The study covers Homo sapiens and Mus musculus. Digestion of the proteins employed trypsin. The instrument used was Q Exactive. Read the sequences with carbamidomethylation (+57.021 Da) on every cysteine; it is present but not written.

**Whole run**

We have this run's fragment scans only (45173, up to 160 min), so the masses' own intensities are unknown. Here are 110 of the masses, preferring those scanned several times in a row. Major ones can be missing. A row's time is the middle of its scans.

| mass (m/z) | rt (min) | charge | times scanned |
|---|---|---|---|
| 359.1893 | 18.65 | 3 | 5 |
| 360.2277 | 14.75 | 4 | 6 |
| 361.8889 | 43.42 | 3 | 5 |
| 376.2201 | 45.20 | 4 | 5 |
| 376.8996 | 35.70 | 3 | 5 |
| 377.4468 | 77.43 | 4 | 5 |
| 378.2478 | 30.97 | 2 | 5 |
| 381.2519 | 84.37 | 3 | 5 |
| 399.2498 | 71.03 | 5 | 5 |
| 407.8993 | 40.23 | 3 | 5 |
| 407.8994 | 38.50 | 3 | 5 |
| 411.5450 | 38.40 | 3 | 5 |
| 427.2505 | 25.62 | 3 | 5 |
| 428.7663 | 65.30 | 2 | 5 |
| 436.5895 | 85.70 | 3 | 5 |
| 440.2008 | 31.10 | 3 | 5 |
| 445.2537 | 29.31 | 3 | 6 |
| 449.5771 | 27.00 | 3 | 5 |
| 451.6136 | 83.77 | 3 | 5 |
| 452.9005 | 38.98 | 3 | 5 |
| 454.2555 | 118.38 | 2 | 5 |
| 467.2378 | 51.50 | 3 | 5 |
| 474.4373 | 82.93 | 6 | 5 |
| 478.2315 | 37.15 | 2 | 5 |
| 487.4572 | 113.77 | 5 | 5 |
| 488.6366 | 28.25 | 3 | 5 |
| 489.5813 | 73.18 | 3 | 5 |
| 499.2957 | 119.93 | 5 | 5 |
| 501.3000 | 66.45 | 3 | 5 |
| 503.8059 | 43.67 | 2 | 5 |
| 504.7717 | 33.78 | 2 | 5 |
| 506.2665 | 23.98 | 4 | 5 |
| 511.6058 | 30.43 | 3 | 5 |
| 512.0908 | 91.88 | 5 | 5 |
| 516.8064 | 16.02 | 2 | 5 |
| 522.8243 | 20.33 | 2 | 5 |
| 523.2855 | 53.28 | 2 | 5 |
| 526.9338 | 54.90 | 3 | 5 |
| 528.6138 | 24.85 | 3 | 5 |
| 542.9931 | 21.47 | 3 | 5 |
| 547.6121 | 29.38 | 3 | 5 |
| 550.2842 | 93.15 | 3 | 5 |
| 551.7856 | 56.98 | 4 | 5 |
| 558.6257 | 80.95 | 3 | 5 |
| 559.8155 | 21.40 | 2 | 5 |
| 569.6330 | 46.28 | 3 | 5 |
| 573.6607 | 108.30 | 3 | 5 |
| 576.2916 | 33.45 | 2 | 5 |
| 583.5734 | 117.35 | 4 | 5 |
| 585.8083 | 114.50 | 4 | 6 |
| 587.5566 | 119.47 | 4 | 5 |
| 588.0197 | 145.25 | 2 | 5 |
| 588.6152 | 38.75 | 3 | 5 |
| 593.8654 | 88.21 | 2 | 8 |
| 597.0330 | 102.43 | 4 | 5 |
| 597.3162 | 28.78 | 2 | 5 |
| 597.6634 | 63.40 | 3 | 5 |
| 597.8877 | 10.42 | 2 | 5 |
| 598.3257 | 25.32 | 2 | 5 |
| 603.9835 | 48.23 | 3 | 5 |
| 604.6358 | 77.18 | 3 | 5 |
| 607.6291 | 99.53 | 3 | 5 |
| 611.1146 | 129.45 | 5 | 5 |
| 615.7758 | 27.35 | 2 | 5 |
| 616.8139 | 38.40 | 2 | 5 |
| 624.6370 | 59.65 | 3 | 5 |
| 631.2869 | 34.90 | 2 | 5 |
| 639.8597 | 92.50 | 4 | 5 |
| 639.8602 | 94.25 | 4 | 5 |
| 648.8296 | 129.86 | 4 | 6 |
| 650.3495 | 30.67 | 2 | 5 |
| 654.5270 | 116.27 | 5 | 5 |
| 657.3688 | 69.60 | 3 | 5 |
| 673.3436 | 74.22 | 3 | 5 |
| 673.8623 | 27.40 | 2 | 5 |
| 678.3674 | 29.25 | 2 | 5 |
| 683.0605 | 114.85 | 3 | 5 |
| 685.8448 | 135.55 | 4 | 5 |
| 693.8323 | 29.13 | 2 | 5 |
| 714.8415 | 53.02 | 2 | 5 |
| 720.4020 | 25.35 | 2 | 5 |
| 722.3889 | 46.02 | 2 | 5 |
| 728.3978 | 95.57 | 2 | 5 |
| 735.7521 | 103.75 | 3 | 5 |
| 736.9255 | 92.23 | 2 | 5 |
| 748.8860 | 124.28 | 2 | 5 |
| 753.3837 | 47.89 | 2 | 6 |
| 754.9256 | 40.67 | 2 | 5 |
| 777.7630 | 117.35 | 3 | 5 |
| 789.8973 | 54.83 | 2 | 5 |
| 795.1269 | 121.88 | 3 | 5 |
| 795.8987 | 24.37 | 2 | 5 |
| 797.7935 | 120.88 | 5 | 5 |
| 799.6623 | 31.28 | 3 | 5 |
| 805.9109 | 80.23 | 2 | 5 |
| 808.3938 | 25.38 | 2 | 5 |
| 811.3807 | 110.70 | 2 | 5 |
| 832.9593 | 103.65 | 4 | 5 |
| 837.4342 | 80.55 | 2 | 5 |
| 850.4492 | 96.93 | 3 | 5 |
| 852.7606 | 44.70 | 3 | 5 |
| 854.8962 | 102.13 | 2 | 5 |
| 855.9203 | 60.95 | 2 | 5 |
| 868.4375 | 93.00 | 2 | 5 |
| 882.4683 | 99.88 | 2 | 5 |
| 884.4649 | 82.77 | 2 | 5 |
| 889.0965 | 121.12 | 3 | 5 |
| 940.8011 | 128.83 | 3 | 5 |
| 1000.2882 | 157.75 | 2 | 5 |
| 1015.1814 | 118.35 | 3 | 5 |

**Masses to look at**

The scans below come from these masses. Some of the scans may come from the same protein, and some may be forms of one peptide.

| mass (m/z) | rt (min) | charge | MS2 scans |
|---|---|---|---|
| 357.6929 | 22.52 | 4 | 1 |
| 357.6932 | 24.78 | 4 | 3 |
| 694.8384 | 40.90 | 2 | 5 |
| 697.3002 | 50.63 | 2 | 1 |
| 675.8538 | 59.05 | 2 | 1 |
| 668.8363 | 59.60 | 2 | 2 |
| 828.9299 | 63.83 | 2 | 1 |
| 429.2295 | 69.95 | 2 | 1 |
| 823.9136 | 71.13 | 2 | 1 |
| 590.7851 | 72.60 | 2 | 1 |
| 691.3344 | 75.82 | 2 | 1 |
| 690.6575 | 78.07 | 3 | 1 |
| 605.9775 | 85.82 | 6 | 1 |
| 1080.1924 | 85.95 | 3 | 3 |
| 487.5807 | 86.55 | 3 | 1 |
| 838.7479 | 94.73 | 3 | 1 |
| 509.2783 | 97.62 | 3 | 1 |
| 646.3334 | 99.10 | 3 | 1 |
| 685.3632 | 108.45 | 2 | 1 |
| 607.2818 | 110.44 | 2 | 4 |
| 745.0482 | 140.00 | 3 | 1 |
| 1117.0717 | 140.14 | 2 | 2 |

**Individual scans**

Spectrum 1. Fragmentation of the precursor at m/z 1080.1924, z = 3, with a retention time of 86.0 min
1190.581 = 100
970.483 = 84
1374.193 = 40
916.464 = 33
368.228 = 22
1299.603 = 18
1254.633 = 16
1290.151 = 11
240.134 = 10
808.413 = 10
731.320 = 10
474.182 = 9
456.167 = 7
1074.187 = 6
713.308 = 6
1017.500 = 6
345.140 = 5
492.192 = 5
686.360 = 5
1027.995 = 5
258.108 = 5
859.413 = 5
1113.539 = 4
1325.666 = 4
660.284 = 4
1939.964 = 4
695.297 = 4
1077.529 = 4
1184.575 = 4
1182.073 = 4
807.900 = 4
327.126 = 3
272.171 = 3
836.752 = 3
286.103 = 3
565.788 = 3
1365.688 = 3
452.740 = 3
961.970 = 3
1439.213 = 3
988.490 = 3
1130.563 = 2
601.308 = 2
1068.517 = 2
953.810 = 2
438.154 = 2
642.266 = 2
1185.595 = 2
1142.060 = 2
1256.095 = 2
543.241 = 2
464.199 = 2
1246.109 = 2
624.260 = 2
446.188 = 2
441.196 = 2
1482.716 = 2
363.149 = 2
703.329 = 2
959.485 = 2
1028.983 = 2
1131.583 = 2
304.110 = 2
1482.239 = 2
Peak identities: no assignments
Putative peptide: unknown

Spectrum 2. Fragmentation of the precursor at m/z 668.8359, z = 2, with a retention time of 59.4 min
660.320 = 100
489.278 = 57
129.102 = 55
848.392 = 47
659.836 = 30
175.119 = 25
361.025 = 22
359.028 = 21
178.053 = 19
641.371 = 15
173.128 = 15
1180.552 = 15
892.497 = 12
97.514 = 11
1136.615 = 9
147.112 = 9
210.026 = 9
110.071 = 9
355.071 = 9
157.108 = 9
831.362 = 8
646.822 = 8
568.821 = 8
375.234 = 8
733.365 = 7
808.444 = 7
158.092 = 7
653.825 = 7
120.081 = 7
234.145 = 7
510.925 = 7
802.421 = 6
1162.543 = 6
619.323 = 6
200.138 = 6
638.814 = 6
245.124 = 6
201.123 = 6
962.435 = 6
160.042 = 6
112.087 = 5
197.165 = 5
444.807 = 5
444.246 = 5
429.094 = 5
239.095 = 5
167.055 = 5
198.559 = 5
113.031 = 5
Peak identities: 112.09 immonium R-NH3; 157.11 y1-H2O; 158.09 y1-NH3; 173.13 IS-CO internal; 175.12 y1; 201.12 IS internal; 245.12 y2-NH3; 375.23 y3; 489.28 y4; 659.84 precursor-H2O^2; 660.32 precursor-NH3^2; 733.37 b7; 831.36 b8-NH3; 848.39 b8; 962.44 b9; 1162.54 b11; 1180.55 y11
Putative peptide: RSSGMTLDNISR
Assignment confidence: 0.90
Protein: NADPH-dependent 3-demethoxyubiquinone 3-hydroxylase, mitochondrial (COQ7, Q99807)

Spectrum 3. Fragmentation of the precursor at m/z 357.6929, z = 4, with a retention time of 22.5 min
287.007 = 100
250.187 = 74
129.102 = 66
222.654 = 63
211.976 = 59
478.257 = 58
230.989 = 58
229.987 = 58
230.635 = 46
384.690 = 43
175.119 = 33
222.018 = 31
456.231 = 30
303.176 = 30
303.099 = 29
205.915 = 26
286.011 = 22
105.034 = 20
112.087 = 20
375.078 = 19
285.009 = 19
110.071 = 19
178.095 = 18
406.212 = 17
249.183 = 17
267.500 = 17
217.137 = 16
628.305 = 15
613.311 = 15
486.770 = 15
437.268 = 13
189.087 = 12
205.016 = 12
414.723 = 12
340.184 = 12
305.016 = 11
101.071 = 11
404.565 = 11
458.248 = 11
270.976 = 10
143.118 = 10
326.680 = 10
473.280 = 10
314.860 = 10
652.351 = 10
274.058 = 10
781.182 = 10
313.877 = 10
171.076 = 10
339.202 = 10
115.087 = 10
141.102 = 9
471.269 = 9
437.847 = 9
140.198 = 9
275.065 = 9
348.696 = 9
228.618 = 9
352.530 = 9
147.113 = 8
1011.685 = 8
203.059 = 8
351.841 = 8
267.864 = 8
Peak identities: 101.07 immonium Q; 110.07 immonium H; 112.09 immonium R-NH3; 175.12 y1; 189.09 a2; 228.62 y4^2; 326.68 y6^2; 404.57 y10^3; 456.23 y4; 478.26 b8-NH3^2; 486.77 b8^2; 652.35 y6
Putative peptide: SEFRKQPVGHSR
Assignment confidence: 0.90
Protein: ATP synthase mitochondrial F1 complex assembly factor 1 (ATPAF1, Q5TC12)

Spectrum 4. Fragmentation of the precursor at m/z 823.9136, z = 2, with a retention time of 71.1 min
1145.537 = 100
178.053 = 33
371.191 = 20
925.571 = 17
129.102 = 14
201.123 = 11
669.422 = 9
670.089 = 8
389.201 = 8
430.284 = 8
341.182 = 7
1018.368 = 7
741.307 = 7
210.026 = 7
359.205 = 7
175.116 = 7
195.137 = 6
Peak identities: 175.12 y1; 201.12 b2; 359.21 y3; 371.19 b4-H2O; 389.20 b4; 1145.54 y10
Putative peptide: LSSTLPSSVCQQPSR
Assignment confidence: 0.90
Protein: Centrosomal protein of 152 kDa (CEP152, O94986)

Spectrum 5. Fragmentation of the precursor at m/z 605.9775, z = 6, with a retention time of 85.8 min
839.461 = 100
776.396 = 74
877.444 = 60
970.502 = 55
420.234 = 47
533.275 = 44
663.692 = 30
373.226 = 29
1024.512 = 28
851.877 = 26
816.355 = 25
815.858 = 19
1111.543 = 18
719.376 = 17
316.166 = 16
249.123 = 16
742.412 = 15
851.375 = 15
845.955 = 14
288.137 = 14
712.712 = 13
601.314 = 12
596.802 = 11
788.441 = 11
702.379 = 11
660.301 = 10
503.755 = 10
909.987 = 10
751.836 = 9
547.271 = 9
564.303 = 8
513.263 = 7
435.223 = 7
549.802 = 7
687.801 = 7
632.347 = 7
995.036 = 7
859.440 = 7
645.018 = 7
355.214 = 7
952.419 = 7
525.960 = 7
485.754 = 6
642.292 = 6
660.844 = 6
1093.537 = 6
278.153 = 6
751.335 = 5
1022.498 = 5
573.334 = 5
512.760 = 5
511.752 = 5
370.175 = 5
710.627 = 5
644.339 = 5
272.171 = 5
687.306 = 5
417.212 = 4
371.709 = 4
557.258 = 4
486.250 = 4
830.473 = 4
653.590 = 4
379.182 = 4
Peak identities: 272.17 y2; 370.18 b7-H2O^2; 379.18 b7^2; 511.75 b10^2; 525.96 y14^3; 564.30 y15^3; 573.33 y5; 642.29 b6-H2O; 660.30 b6; 663.69 y18^3; 702.38 y6; 712.71 y19^3; 788.44 y14^2; 830.47 y7; 845.96 y15^2; 909.99 y16^2; 995.04 y18^2; 1022.50 b10
Putative peptide: MKEPSSPPPAPTSSTFGLQDGNLRAPHKESTLPR
Assignment confidence: 0.90
Protein: MICOS complex subunit MIC25 (CHCHD6, Q9BRQ6)

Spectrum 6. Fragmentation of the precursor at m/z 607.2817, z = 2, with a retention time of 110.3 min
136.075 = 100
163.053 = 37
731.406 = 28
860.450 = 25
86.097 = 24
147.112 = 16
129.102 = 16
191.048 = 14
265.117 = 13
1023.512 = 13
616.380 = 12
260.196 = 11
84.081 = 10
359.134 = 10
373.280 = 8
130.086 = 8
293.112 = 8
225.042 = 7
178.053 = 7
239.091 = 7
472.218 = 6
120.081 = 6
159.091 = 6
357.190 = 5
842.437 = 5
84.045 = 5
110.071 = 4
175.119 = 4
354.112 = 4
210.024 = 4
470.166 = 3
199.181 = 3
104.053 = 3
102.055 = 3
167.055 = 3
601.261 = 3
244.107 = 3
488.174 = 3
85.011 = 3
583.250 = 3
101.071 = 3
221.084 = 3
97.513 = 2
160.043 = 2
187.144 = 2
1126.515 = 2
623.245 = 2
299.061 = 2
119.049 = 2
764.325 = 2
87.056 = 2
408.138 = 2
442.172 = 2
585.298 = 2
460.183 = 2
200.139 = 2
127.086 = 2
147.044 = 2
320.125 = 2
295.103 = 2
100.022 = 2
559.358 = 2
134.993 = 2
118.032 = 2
Peak identities: no assignments
Putative peptide: unidentified

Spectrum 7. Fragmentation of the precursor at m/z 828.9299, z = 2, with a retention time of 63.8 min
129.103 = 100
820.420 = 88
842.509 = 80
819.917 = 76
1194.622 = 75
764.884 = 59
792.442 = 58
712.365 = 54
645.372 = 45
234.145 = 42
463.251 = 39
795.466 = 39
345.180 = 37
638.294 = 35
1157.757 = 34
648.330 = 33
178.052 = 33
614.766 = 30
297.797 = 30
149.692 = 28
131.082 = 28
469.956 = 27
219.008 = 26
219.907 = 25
Peak identities: 129.10 y1-H2O; 234.15 y2; 345.18 y3-NH3; 463.25 y4; 645.37 b5; 648.33 b10^2; 712.37 b11^2; 792.44 b6; 819.92 precursor-H2O^2; 820.42 precursor-NH3^2; 1194.62 b9
Putative peptide: LREFVFCNKTQSK
Assignment confidence: 0.90
Protein: Large ribosomal subunit protein bL35m (MRPL35, Q9NZE8)

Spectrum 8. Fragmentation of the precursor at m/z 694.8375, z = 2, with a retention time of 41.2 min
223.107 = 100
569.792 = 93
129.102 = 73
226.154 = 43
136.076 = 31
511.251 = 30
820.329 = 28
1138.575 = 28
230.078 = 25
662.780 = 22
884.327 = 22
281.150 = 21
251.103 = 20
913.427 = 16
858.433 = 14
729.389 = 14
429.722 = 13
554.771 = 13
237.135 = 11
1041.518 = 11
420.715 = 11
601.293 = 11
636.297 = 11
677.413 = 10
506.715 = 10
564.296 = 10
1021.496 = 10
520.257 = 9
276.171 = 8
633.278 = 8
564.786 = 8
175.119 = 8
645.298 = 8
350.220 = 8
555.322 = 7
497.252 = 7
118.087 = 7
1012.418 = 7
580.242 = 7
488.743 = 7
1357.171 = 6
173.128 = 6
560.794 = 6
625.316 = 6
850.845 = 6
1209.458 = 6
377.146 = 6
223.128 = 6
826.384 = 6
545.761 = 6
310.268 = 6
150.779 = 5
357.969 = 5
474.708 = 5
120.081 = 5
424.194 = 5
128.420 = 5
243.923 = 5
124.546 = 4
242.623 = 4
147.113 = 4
Peak identities: 118.09 y1; 136.08 immonium Y; 223.11 a2; 226.15 PK internal; 251.10 b2; 281.15 y2; 545.76 b10-H2O^2; 554.77 b10^2; 560.79 y10-H2O^2; 569.79 y10^2; 601.29 PKSNSS internal; 625.32 y5; 636.30 b11^2; 826.38 y7; 913.43 y8; 1041.52 y9; 1138.58 y10
Putative peptide: SYPKSNSSKEYV
Assignment confidence: 0.99
Protein: Claudin-7 (CLDN7, O95471)

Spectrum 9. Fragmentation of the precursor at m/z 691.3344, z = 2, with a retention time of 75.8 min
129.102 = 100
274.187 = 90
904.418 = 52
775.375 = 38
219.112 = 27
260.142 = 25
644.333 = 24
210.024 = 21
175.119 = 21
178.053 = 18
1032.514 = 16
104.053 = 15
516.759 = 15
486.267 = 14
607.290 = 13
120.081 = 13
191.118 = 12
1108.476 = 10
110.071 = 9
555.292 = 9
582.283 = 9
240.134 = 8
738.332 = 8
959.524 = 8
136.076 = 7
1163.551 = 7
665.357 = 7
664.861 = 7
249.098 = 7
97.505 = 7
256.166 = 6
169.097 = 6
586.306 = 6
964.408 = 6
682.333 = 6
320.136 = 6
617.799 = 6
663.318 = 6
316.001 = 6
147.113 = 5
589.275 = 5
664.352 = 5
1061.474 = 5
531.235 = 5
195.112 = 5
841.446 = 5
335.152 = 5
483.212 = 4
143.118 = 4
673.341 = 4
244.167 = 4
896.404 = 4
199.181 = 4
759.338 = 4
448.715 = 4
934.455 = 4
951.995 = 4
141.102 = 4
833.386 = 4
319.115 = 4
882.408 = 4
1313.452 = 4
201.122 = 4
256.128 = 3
Peak identities: 104.05 immonium M; 120.08 immonium F; 175.12 y1; 191.12 a2; 219.11 b2; 256.13 GTP internal; 260.14 MK internal; 274.19 y2; 486.27 y4; 516.76 y9^2; 582.28 y10^2; 589.28 b5-H2O; 607.29 b5; 617.80 y11^2; 644.33 y6; 682.33 precursor-H2O^2; 738.33 b6; 775.38 y7; 896.40 b8; 904.42 y8; 1032.51 y9; 1108.48 b10; 1163.55 y10
Putative peptide: FAMKEMGTPDVR
Assignment confidence: 0.99
Protein: Large ribosomal subunit protein eL31 (RPL31, P62899)

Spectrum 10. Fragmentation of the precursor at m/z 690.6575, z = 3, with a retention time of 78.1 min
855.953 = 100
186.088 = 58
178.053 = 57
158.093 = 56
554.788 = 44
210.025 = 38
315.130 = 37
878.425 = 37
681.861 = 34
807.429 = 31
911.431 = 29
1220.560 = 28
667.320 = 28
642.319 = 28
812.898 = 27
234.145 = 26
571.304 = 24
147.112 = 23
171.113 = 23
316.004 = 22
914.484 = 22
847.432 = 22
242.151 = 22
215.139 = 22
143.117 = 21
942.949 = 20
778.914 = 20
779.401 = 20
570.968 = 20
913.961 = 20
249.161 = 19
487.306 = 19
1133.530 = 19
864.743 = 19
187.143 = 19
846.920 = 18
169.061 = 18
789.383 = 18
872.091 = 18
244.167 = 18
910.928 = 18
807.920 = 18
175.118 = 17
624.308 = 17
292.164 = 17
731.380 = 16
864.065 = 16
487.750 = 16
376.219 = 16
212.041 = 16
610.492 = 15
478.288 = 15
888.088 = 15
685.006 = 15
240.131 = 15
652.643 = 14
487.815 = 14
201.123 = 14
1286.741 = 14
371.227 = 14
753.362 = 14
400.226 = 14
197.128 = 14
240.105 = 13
Peak identities: 147.11 y1; 158.09 a2; 169.06 b2-NH3; 186.09 b2; 234.15 y2; 315.13 b3; 376.22 y4; 624.31 y6-H2O; 642.32 y6; 652.64 y17^3; 667.32 y12^2; 731.38 y13^2; 789.38 y7; 812.90 y14^2; 878.43 y15^2; 942.95 y16^2; 1133.53 y10; 1220.56 y11
Putative peptide: NAEMYKLSSEQFHEAASK
Assignment confidence: 0.99
Protein: MICOS complex subunit MIC25 (CHCHD6, Q9BRQ6)

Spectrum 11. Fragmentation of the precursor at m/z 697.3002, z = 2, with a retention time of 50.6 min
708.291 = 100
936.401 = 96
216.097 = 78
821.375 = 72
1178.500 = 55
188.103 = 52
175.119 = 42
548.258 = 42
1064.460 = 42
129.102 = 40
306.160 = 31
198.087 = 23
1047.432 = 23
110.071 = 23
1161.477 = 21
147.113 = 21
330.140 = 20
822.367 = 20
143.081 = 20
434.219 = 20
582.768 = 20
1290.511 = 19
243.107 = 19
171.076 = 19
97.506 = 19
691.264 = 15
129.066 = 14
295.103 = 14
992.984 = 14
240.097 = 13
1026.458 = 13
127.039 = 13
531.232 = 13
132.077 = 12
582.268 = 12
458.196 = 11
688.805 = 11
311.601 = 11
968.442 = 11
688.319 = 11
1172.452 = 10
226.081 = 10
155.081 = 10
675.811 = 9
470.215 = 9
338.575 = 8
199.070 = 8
Peak identities: 175.12 y1; 188.10 a2; 198.09 b2-H2O; 199.07 b2-NH3; 216.10 b2; 243.11 NQ internal; 306.16 y2; 330.14 b3; 434.22 y3; 458.20 b4; 531.23 y4-NH3; 548.26 y4; 691.26 y5-NH3; 708.29 y5; 821.38 y6; 936.40 y7; 1047.43 y8-NH3; 1064.46 y8; 1161.48 y9-NH3; 1178.50 y9
Putative peptide: NTNQDLCNQMR
Assignment confidence: 0.99
Protein: Centrosomal protein of 152 kDa (CEP152, O94986)

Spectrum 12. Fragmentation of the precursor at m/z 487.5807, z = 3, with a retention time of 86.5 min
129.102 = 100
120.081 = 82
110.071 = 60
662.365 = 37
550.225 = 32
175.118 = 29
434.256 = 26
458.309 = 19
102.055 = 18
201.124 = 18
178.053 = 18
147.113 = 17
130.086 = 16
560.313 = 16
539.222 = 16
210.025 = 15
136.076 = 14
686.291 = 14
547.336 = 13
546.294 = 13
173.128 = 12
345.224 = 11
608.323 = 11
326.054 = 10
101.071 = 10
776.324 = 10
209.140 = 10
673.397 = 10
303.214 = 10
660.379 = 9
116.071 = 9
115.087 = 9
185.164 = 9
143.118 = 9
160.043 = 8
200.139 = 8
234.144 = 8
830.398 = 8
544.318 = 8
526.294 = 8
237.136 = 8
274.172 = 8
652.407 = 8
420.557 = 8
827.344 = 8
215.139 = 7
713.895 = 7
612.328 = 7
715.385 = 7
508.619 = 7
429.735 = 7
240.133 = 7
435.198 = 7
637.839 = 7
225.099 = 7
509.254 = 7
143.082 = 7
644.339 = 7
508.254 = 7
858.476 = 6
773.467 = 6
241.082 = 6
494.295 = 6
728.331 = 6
Peak identities: 102.06 immonium E; 110.07 immonium H; 120.08 immonium F; 175.12 y1; 274.17 y4^2; 303.21 y2; 420.56 y10^3; 434.26 y3; 539.22 b5; 547.34 y4; 662.37 y5; 686.29 b6
Putative peptide: NSHAEFLDIMKR
Assignment confidence: 0.99
Protein: Deoxyribonuclease TATDN1 (TATDN1, Q6P1N9)

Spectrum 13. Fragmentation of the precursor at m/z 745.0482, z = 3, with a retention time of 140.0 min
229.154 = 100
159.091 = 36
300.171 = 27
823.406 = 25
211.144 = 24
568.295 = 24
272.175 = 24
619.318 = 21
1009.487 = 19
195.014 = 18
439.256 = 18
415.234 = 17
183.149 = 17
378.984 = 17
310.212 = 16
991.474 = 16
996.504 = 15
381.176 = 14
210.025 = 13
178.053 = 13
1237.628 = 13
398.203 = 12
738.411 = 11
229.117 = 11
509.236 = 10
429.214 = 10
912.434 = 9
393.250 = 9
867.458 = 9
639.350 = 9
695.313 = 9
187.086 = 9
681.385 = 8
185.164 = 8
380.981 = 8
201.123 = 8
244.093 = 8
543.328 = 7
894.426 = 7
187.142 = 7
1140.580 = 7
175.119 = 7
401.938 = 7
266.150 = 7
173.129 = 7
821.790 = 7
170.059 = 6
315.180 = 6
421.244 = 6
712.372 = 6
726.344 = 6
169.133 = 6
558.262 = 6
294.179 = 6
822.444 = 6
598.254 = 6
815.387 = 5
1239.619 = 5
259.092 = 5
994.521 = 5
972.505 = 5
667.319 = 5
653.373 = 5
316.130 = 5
Peak identities: 159.09 immonium W; 211.14 y2-H2O; 229.15 y2; 266.15 PPA internal; 272.18 a2; 300.17 b2; 310.21 PLV internal; 381.18 PPAD internal; 415.23 y3; 429.21 b3; 439.26 EPLV internal; 509.24 PPADQ internal; 543.33 y4; 568.30 PLVEE internal; 619.32 y10^2; 639.35 b5; 695.31 PPADQW internal; 738.41 b6; 867.46 b7; 996.50 b8; 1140.58 y9; 1237.63 y10
Putative peptide: LWEPLVEEPPADQWKWPI
Assignment confidence: 0.99
Protein: NADH dehydrogenase [ubiquinone] 1 alpha subcomplex subunit 5 (NDUFA5, Q16718)

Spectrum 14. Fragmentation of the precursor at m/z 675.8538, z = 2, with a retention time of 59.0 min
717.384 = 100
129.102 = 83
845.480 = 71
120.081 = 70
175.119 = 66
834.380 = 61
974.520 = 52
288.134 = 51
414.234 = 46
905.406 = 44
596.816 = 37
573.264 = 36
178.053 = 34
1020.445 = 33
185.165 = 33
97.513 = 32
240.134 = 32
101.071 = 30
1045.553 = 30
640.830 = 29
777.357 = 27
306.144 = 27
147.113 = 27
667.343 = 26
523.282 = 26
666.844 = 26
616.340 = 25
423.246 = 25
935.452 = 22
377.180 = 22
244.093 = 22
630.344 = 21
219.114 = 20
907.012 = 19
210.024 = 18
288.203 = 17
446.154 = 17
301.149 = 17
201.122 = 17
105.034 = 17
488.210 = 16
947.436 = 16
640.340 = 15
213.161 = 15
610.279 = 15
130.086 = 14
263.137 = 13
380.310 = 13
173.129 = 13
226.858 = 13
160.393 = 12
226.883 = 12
Peak identities: 101.07 immonium Q; 120.08 immonium F; 175.12 y1; 288.13 b3-H2O; 301.15 TAQ internal; 306.14 b3; 377.18 b4; 414.23 y7-H2O^2; 423.25 y7^2; 488.21 b5-H2O; 523.28 y9^2; 596.82 y10^2; 616.34 y5; 640.34 y11^2; 666.84 precursor-H2O^2; 667.34 precursor-NH3^2; 717.38 y6; 845.48 y7; 974.52 y8; 1045.55 y9
Putative peptide: ASFAEKTAQLER
Assignment confidence: 0.99
Protein: Plectin (PLEC, Q15149)

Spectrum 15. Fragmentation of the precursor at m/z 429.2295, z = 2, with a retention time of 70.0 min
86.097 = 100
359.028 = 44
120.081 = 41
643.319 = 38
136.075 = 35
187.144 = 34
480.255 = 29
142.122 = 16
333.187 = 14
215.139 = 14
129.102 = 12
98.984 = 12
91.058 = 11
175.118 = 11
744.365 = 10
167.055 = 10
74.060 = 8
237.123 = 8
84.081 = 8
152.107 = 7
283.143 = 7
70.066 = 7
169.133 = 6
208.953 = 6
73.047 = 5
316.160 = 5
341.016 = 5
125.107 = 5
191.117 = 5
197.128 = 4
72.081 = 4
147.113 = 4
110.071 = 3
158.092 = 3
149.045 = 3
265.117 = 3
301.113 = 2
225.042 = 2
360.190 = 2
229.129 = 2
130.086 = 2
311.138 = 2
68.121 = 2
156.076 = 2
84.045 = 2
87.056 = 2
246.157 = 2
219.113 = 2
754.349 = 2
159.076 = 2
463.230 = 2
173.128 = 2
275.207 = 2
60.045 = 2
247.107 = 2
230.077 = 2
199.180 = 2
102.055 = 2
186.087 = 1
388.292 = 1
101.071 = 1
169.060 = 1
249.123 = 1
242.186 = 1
Peak identities: 60.05 immonium S; 74.06 immonium T; 86.10 immonium L/I; 120.08 immonium F; 136.08 immonium Y; 158.09 y1-NH3; 159.08 SA internal; 175.12 y1; 187.14 a2; 197.13 b2-H2O; 215.14 b2; 229.13 y2-NH3; 237.12 TY-CO internal; 246.16 y2; 247.11 TY-H2O internal; 265.12 TY internal; 283.14 YF-CO internal; 311.14 YF internal; 316.16 y3-NH3; 333.19 y3; 360.19 b3-H2O; 463.23 y4-NH3; 480.26 y4; 643.32 y5; 744.37 y6
Putative peptide: LTYFSAR
Assignment confidence: 0.99
Protein: Large ribosomal subunit protein bL35m (MRPL35, Q9NZE8)

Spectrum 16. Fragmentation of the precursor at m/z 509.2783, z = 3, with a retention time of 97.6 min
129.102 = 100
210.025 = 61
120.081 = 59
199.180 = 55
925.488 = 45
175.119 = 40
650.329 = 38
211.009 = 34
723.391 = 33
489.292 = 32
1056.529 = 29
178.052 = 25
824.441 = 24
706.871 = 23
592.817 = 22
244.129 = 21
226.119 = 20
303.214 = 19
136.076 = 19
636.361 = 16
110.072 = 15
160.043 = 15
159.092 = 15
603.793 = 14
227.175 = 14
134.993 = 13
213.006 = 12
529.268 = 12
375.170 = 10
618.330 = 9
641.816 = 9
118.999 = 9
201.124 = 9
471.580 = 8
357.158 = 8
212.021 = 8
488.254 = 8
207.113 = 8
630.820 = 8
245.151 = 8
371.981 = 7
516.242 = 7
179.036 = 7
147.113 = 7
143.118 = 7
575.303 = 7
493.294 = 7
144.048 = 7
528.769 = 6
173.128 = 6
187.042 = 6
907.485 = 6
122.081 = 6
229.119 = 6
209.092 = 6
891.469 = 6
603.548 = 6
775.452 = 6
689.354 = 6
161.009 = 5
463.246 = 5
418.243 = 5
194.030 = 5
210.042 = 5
Peak identities: 120.08 immonium F; 159.09 immonium W; 175.12 y1; 199.18 a2; 201.12 LD-CO internal; 227.18 b2; 229.12 LD internal; 244.13 DK internal; 245.15 y3^2; 303.21 y2; 375.17 DKM internal; 463.25 y7^2; 471.58 y11^3; 488.25 LDKM internal; 489.29 y3; 528.77 y8^2; 592.82 y9^2; 603.79 b10-NH3^2; 636.36 y4; 641.82 y10-NH3^2; 650.33 y10^2; 706.87 y11^2; 723.39 y5; 824.44 y6; 907.49 y7-H2O; 925.49 y7; 1056.53 y8
Putative peptide: LLDKMTTSFWKR
Assignment confidence: 0.99
Protein: Large ribosomal subunit protein bL35m (MRPL35, Q9NZE8)

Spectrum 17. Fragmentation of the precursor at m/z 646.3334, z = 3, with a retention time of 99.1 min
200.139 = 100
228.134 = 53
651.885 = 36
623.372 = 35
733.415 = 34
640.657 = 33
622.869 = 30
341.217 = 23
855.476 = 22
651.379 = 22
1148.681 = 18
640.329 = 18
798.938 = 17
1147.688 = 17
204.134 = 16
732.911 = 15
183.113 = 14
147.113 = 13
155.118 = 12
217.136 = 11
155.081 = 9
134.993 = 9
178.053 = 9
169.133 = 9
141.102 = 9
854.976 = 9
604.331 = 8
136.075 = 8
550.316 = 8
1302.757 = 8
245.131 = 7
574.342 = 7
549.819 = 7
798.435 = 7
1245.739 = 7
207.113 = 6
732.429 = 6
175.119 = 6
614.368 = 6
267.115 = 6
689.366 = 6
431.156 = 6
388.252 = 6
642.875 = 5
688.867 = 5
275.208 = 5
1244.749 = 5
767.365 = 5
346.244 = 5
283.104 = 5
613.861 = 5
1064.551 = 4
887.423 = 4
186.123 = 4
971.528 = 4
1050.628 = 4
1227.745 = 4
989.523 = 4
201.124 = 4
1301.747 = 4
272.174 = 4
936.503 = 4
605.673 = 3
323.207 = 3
Peak identities: 147.11 y1; 186.12 y2-H2O; 204.13 y2; 283.10 b3-H2O; 388.25 y4; 431.16 b4-NH3; 604.33 y6; 640.33 precursor-H2O^3; 640.66 precursor-NH3^3; 688.87 y12^2; 689.37 b6; 732.43 y7; 887.42 b16-NH3^2; 971.53 y9-H2O; 989.52 y9
Putative peptide: QGDFIKCVEQKTDALGK
Assignment confidence: 0.99
Protein: ATP synthase mitochondrial F1 complex assembly factor 1 (ATPAF1, Q5TC12)
Likely also present: NILMYGPPGTGKTLFAKK/3 at m/z 646.03, with 228.13 b2; 275.21 y2; 341.22 b3; 346.24 y3; 1050.63 y10; 1147.69 y11

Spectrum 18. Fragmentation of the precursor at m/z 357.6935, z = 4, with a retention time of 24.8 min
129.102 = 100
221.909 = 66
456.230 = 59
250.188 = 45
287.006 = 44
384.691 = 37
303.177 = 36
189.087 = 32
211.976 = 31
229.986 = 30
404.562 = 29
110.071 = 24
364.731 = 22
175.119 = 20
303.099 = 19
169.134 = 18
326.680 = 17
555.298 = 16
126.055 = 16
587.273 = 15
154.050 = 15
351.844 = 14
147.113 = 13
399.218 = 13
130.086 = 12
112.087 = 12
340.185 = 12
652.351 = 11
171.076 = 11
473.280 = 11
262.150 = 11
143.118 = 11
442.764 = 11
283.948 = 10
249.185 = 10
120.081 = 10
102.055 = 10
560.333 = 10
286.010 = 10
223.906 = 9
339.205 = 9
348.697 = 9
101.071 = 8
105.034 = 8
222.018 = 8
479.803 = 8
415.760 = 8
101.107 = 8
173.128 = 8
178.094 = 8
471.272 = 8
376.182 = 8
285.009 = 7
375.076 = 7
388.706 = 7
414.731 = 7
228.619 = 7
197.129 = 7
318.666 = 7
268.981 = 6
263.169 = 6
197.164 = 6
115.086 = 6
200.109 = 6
The same precursor as scan 3, but 2 min later. Recurring here: scan 3's y1, y4, y4^2, y6, y6^2 and y10^3.
Peak identities: 101.07 immonium Q; 101.11 immonium K; 102.06 immonium E; 110.07 immonium H; 112.09 immonium R-NH3; 120.08 immonium F; 175.12 y1; 189.09 a2; 200.11 y3^2; 228.62 y4^2; 262.15 y2; 326.68 y6^2; 388.71 b6^2; 404.56 y10^3; 456.23 y4; 555.30 y5; 560.33 FRKQ internal; 652.35 y6
Putative peptide: SEFRKQPVGHSR
Assignment confidence: 0.99
Protein: ATP synthase mitochondrial F1 complex assembly factor 1 (ATPAF1, Q5TC12)

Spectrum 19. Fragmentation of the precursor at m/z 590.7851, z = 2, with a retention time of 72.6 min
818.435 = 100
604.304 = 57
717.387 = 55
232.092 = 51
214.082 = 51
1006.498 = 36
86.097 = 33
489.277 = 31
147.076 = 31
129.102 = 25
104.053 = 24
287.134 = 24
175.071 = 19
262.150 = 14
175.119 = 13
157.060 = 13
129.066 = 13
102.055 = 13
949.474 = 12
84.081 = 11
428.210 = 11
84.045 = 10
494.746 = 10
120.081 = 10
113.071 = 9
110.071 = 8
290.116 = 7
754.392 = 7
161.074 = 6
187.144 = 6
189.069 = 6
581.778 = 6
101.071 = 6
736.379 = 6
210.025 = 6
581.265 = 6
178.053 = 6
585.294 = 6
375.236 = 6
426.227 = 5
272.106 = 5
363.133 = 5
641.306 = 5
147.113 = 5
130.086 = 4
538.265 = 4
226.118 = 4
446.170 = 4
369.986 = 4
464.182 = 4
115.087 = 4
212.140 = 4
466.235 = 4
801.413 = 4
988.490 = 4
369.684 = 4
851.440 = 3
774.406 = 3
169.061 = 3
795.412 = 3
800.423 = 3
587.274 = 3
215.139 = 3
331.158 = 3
Relative to scan 2, the neutral mass is about 156.10 Da lighter. The peaks in common include that scan's y1, y3 and y4.
Peak identities: 86.10 immonium L/I; 104.05 immonium M; 147.08 a2; 157.06 b2-H2O; 161.07 GM-CO internal; 175.07 b2; 175.12 y1; 187.14 TL-CO internal; 189.07 GM internal; 214.08 b3-H2O; 215.14 TL internal; 232.09 b3; 262.15 y2; 272.11 GMT-H2O internal; 290.12 GMT internal; 363.13 b4; 375.24 y3; 446.17 b5-H2O; 464.18 b5; 466.24 y8-H2O^2; 489.28 y4; 494.75 y9-H2O^2; 538.27 y10-H2O^2; 581.78 precursor-H2O^2; 587.27 y5-NH3; 604.30 y5; 717.39 y6; 800.42 y7-H2O; 801.41 y7-NH3; 818.44 y7; 949.47 y8; 988.49 y9-H2O; 1006.50 y9
Putative peptide: SSGMTLDNISR
Assignment confidence: 0.99
Protein: NADPH-dependent 3-demethoxyubiquinone 3-hydroxylase, mitochondrial (COQ7, Q99807)

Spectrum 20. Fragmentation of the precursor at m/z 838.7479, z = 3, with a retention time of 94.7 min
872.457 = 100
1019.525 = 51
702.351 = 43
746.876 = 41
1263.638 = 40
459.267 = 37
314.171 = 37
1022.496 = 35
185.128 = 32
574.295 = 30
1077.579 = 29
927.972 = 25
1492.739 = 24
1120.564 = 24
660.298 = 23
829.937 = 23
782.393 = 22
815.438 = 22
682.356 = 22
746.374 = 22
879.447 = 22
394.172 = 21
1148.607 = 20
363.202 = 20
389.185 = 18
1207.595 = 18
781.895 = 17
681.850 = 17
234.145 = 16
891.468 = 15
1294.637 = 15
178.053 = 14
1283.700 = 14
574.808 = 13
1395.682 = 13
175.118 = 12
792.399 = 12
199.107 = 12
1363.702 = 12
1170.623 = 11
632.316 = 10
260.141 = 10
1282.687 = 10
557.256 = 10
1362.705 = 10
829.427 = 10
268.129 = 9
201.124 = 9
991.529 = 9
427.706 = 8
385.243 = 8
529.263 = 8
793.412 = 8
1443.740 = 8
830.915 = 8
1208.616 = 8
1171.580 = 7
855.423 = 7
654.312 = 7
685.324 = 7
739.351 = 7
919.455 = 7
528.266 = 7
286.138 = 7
Peak identities: 175.12 y1; 199.11 PT internal; 260.14 b2; 268.13 PTS-H2O internal; 286.14 PTS internal; 363.20 PPPA internal; 389.19 b3; 427.71 b8^2; 459.27 y4; 574.30 y5; 654.31 b13^2; 660.30 b6; 685.32 y6-NH3; 702.35 y6; 739.35 b7-H2O; 746.88 y14^2; 782.39 y15^2; 815.44 y7; 830.92 y16^2; 855.42 y8-NH3; 872.46 y8; 879.45 y17^2; 919.46 y18-NH3^2; 927.97 y18^2; 1019.53 y9; 1022.50 b10; 1120.56 y10; 1207.60 y11; 1294.64 y12; 1395.68 y13; 1492.74 y14
Putative peptide: MKEPSSPPPAPTSSTFGLQDGNLR
Assignment confidence: 0.99
Protein: MICOS complex subunit MIC25 (CHCHD6, Q9BRQ6)

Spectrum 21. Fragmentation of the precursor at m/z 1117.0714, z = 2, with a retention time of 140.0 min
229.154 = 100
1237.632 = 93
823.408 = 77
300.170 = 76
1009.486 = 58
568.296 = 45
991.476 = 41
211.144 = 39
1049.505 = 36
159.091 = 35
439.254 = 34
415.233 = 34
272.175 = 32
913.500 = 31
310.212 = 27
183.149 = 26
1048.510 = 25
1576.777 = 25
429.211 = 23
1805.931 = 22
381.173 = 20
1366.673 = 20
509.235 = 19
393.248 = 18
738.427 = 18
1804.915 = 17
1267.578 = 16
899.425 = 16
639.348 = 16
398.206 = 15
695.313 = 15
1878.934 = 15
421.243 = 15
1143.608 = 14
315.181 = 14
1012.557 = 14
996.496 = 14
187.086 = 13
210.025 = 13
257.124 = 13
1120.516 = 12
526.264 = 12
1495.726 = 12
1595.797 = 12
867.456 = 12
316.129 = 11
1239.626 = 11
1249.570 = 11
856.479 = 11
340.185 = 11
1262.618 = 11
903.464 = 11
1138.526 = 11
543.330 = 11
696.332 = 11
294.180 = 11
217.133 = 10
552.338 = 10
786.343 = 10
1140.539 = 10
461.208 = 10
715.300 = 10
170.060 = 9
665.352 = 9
Same neutral mass as scan 13, at another charge and at about the same time. The peaks in common include scan 13's b3, b5, b7, b8, y2, y3, y4 and y10.
Peak identities: 159.09 immonium W; 211.14 y2-H2O; 229.15 y2; 272.18 a2; 300.17 b2; 310.21 PLV internal; 340.19 EPL internal; 381.17 PPAD internal; 415.23 y3; 429.21 b3; 439.25 EPLV internal; 509.24 PPADQ internal; 526.26 b4; 543.33 y4; 568.30 PLVEE internal; 639.35 b5; 665.35 PLVEEP internal; 695.31 PPADQW internal; 867.46 b7; 996.50 b8; 1237.63 y10; 1366.67 y11; 1495.73 y12; 1576.78 y13-H2O; 1804.92 y15; 1805.93 y15+i
Putative peptide: LWEPLVEEPPADQWKWPI
Assignment confidence: 0.98
Protein: NADH dehydrogenase [ubiquinone] 1 alpha subcomplex subunit 5 (NDUFA5, Q16718)

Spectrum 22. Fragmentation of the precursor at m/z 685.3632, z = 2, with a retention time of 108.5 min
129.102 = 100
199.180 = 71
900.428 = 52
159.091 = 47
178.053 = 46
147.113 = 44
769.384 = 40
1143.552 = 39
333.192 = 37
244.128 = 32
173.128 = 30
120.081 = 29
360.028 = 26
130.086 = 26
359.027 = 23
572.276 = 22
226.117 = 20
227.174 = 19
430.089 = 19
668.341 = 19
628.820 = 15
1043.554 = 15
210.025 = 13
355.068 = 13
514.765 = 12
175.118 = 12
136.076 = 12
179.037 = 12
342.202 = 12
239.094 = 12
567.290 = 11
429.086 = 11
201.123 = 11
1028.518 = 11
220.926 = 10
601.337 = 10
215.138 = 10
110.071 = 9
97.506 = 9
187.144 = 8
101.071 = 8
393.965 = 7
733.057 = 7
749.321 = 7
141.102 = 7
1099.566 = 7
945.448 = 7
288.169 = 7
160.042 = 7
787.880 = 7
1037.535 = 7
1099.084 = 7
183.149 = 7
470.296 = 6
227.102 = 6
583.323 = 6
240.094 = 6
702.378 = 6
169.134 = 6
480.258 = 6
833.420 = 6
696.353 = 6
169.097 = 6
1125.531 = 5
Compared with scan 16, the neutral mass is about 156.10 Da lighter. Shared peaks include scan 16's b2. Shifted by that mass: that scan's y2 to 147.11 (y1 here), y3 to 333.19 (y2 here), y4 to 480.26 (y3 here), y5 to 567.29 (y4 here), y6 to 668.34 (y5 here).
Peak identities: 120.08 immonium F; 129.10 y1-H2O; 130.09 y1-NH3; 147.11 y1; 159.09 immonium W; 199.18 a2; 227.17 b2; 244.13 DK internal; 333.19 y2; 342.20 b3; 470.30 b4; 480.26 y3; 514.77 y8^2; 567.29 y4; 572.28 y9^2; 583.32 b5-H2O; 601.34 b5; 628.82 y10^2; 668.34 y5; 702.38 b6; 769.38 y6; 900.43 y7; 1028.52 y8; 1037.54 b9; 1125.53 y9-H2O; 1143.55 y9
Putative peptide: LLDKMTTSFWK
Assignment confidence: 0.99
Protein: Large ribosomal subunit protein bL35m (MRPL35, Q9NZE8)

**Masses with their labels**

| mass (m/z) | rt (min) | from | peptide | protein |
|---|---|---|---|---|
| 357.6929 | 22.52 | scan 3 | SEFRKQPVGHSR | ATPAF1 |
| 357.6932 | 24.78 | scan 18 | SEFRKQPVGHSR | ATPAF1 |
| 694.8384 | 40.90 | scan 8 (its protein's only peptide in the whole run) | SYPKSNSSKEYV | CLDN7 (rests on one peptide) |
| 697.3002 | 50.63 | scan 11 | NTNQDLCNQMR | CEP152 |
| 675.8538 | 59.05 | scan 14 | ASFAEKTAQLER | PLEC |
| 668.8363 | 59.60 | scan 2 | RSSGMTLDNISR | COQ7 |
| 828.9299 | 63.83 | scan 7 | LREFVFCNKTQSK | MRPL35 |
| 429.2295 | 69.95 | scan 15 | LTYFSAR | MRPL35 |
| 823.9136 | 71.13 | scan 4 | LSSTLPSSVCQQPSR | CEP152 |
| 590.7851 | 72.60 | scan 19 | SSGMTLDNISR | COQ7 |
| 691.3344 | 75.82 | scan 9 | FAMKEMGTPDVR | RPL31 |
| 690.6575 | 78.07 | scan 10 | NAEMYKLSSEQFHEAASK | CHCHD6 |
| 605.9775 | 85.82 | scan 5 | MKEPSSPPPAPTSSTFGLQDGNLRAPHKESTLPR | CHCHD6 |
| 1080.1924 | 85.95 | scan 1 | unknown | - |
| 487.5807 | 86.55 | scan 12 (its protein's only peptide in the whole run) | NSHAEFLDIMKR | TATDN1 (rests on one peptide) |
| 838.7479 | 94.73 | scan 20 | MKEPSSPPPAPTSSTFGLQDGNLR | CHCHD6 |
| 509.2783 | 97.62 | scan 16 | LLDKMTTSFWKR | MRPL35 |
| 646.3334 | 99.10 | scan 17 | QGDFIKCVEQKTDALGK | ATPAF1 |
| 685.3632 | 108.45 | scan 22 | LLDKMTTSFWK | MRPL35 |
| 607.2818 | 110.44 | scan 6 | unknown | - |
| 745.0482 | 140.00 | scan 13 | LWEPLVEEPPADQWKWPI | NDUFA5 |
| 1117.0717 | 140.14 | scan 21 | LWEPLVEEPPADQWKWPI | NDUFA5 |

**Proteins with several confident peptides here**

- Scans 2 and 19: 2 peptides of NADPH-dependent 3-demethoxyubiquinone 3-hydroxylase, mitochondrial (COQ7, Q99807). These scans cover residues 35-46 of its 217 residues.
- Scans 3, 17 and 18: 2 peptides of ATP synthase mitochondrial F1 complex assembly factor 1 (ATPAF1, Q5TC12). These scans cover residues 103-131 of its 328 residues.
- Scans 4 and 11: 2 peptides of Centrosomal protein of 152 kDa (CEP152, O94986). These scans cover residues 647-657 and 1674-1688 of its 1710 residues.
- Scans 5, 10 and 20: 3 peptides of MICOS complex subunit MIC25 (CHCHD6, Q9BRQ6). These scans cover residues 38-71 and 166-183 of its 235 residues.
- Scans 7, 15, 16 and 22: 4 peptides of Large ribosomal subunit protein bL35m (MRPL35, Q9NZE8). These scans cover residues 94-100 and 144-168 of its 188 residues.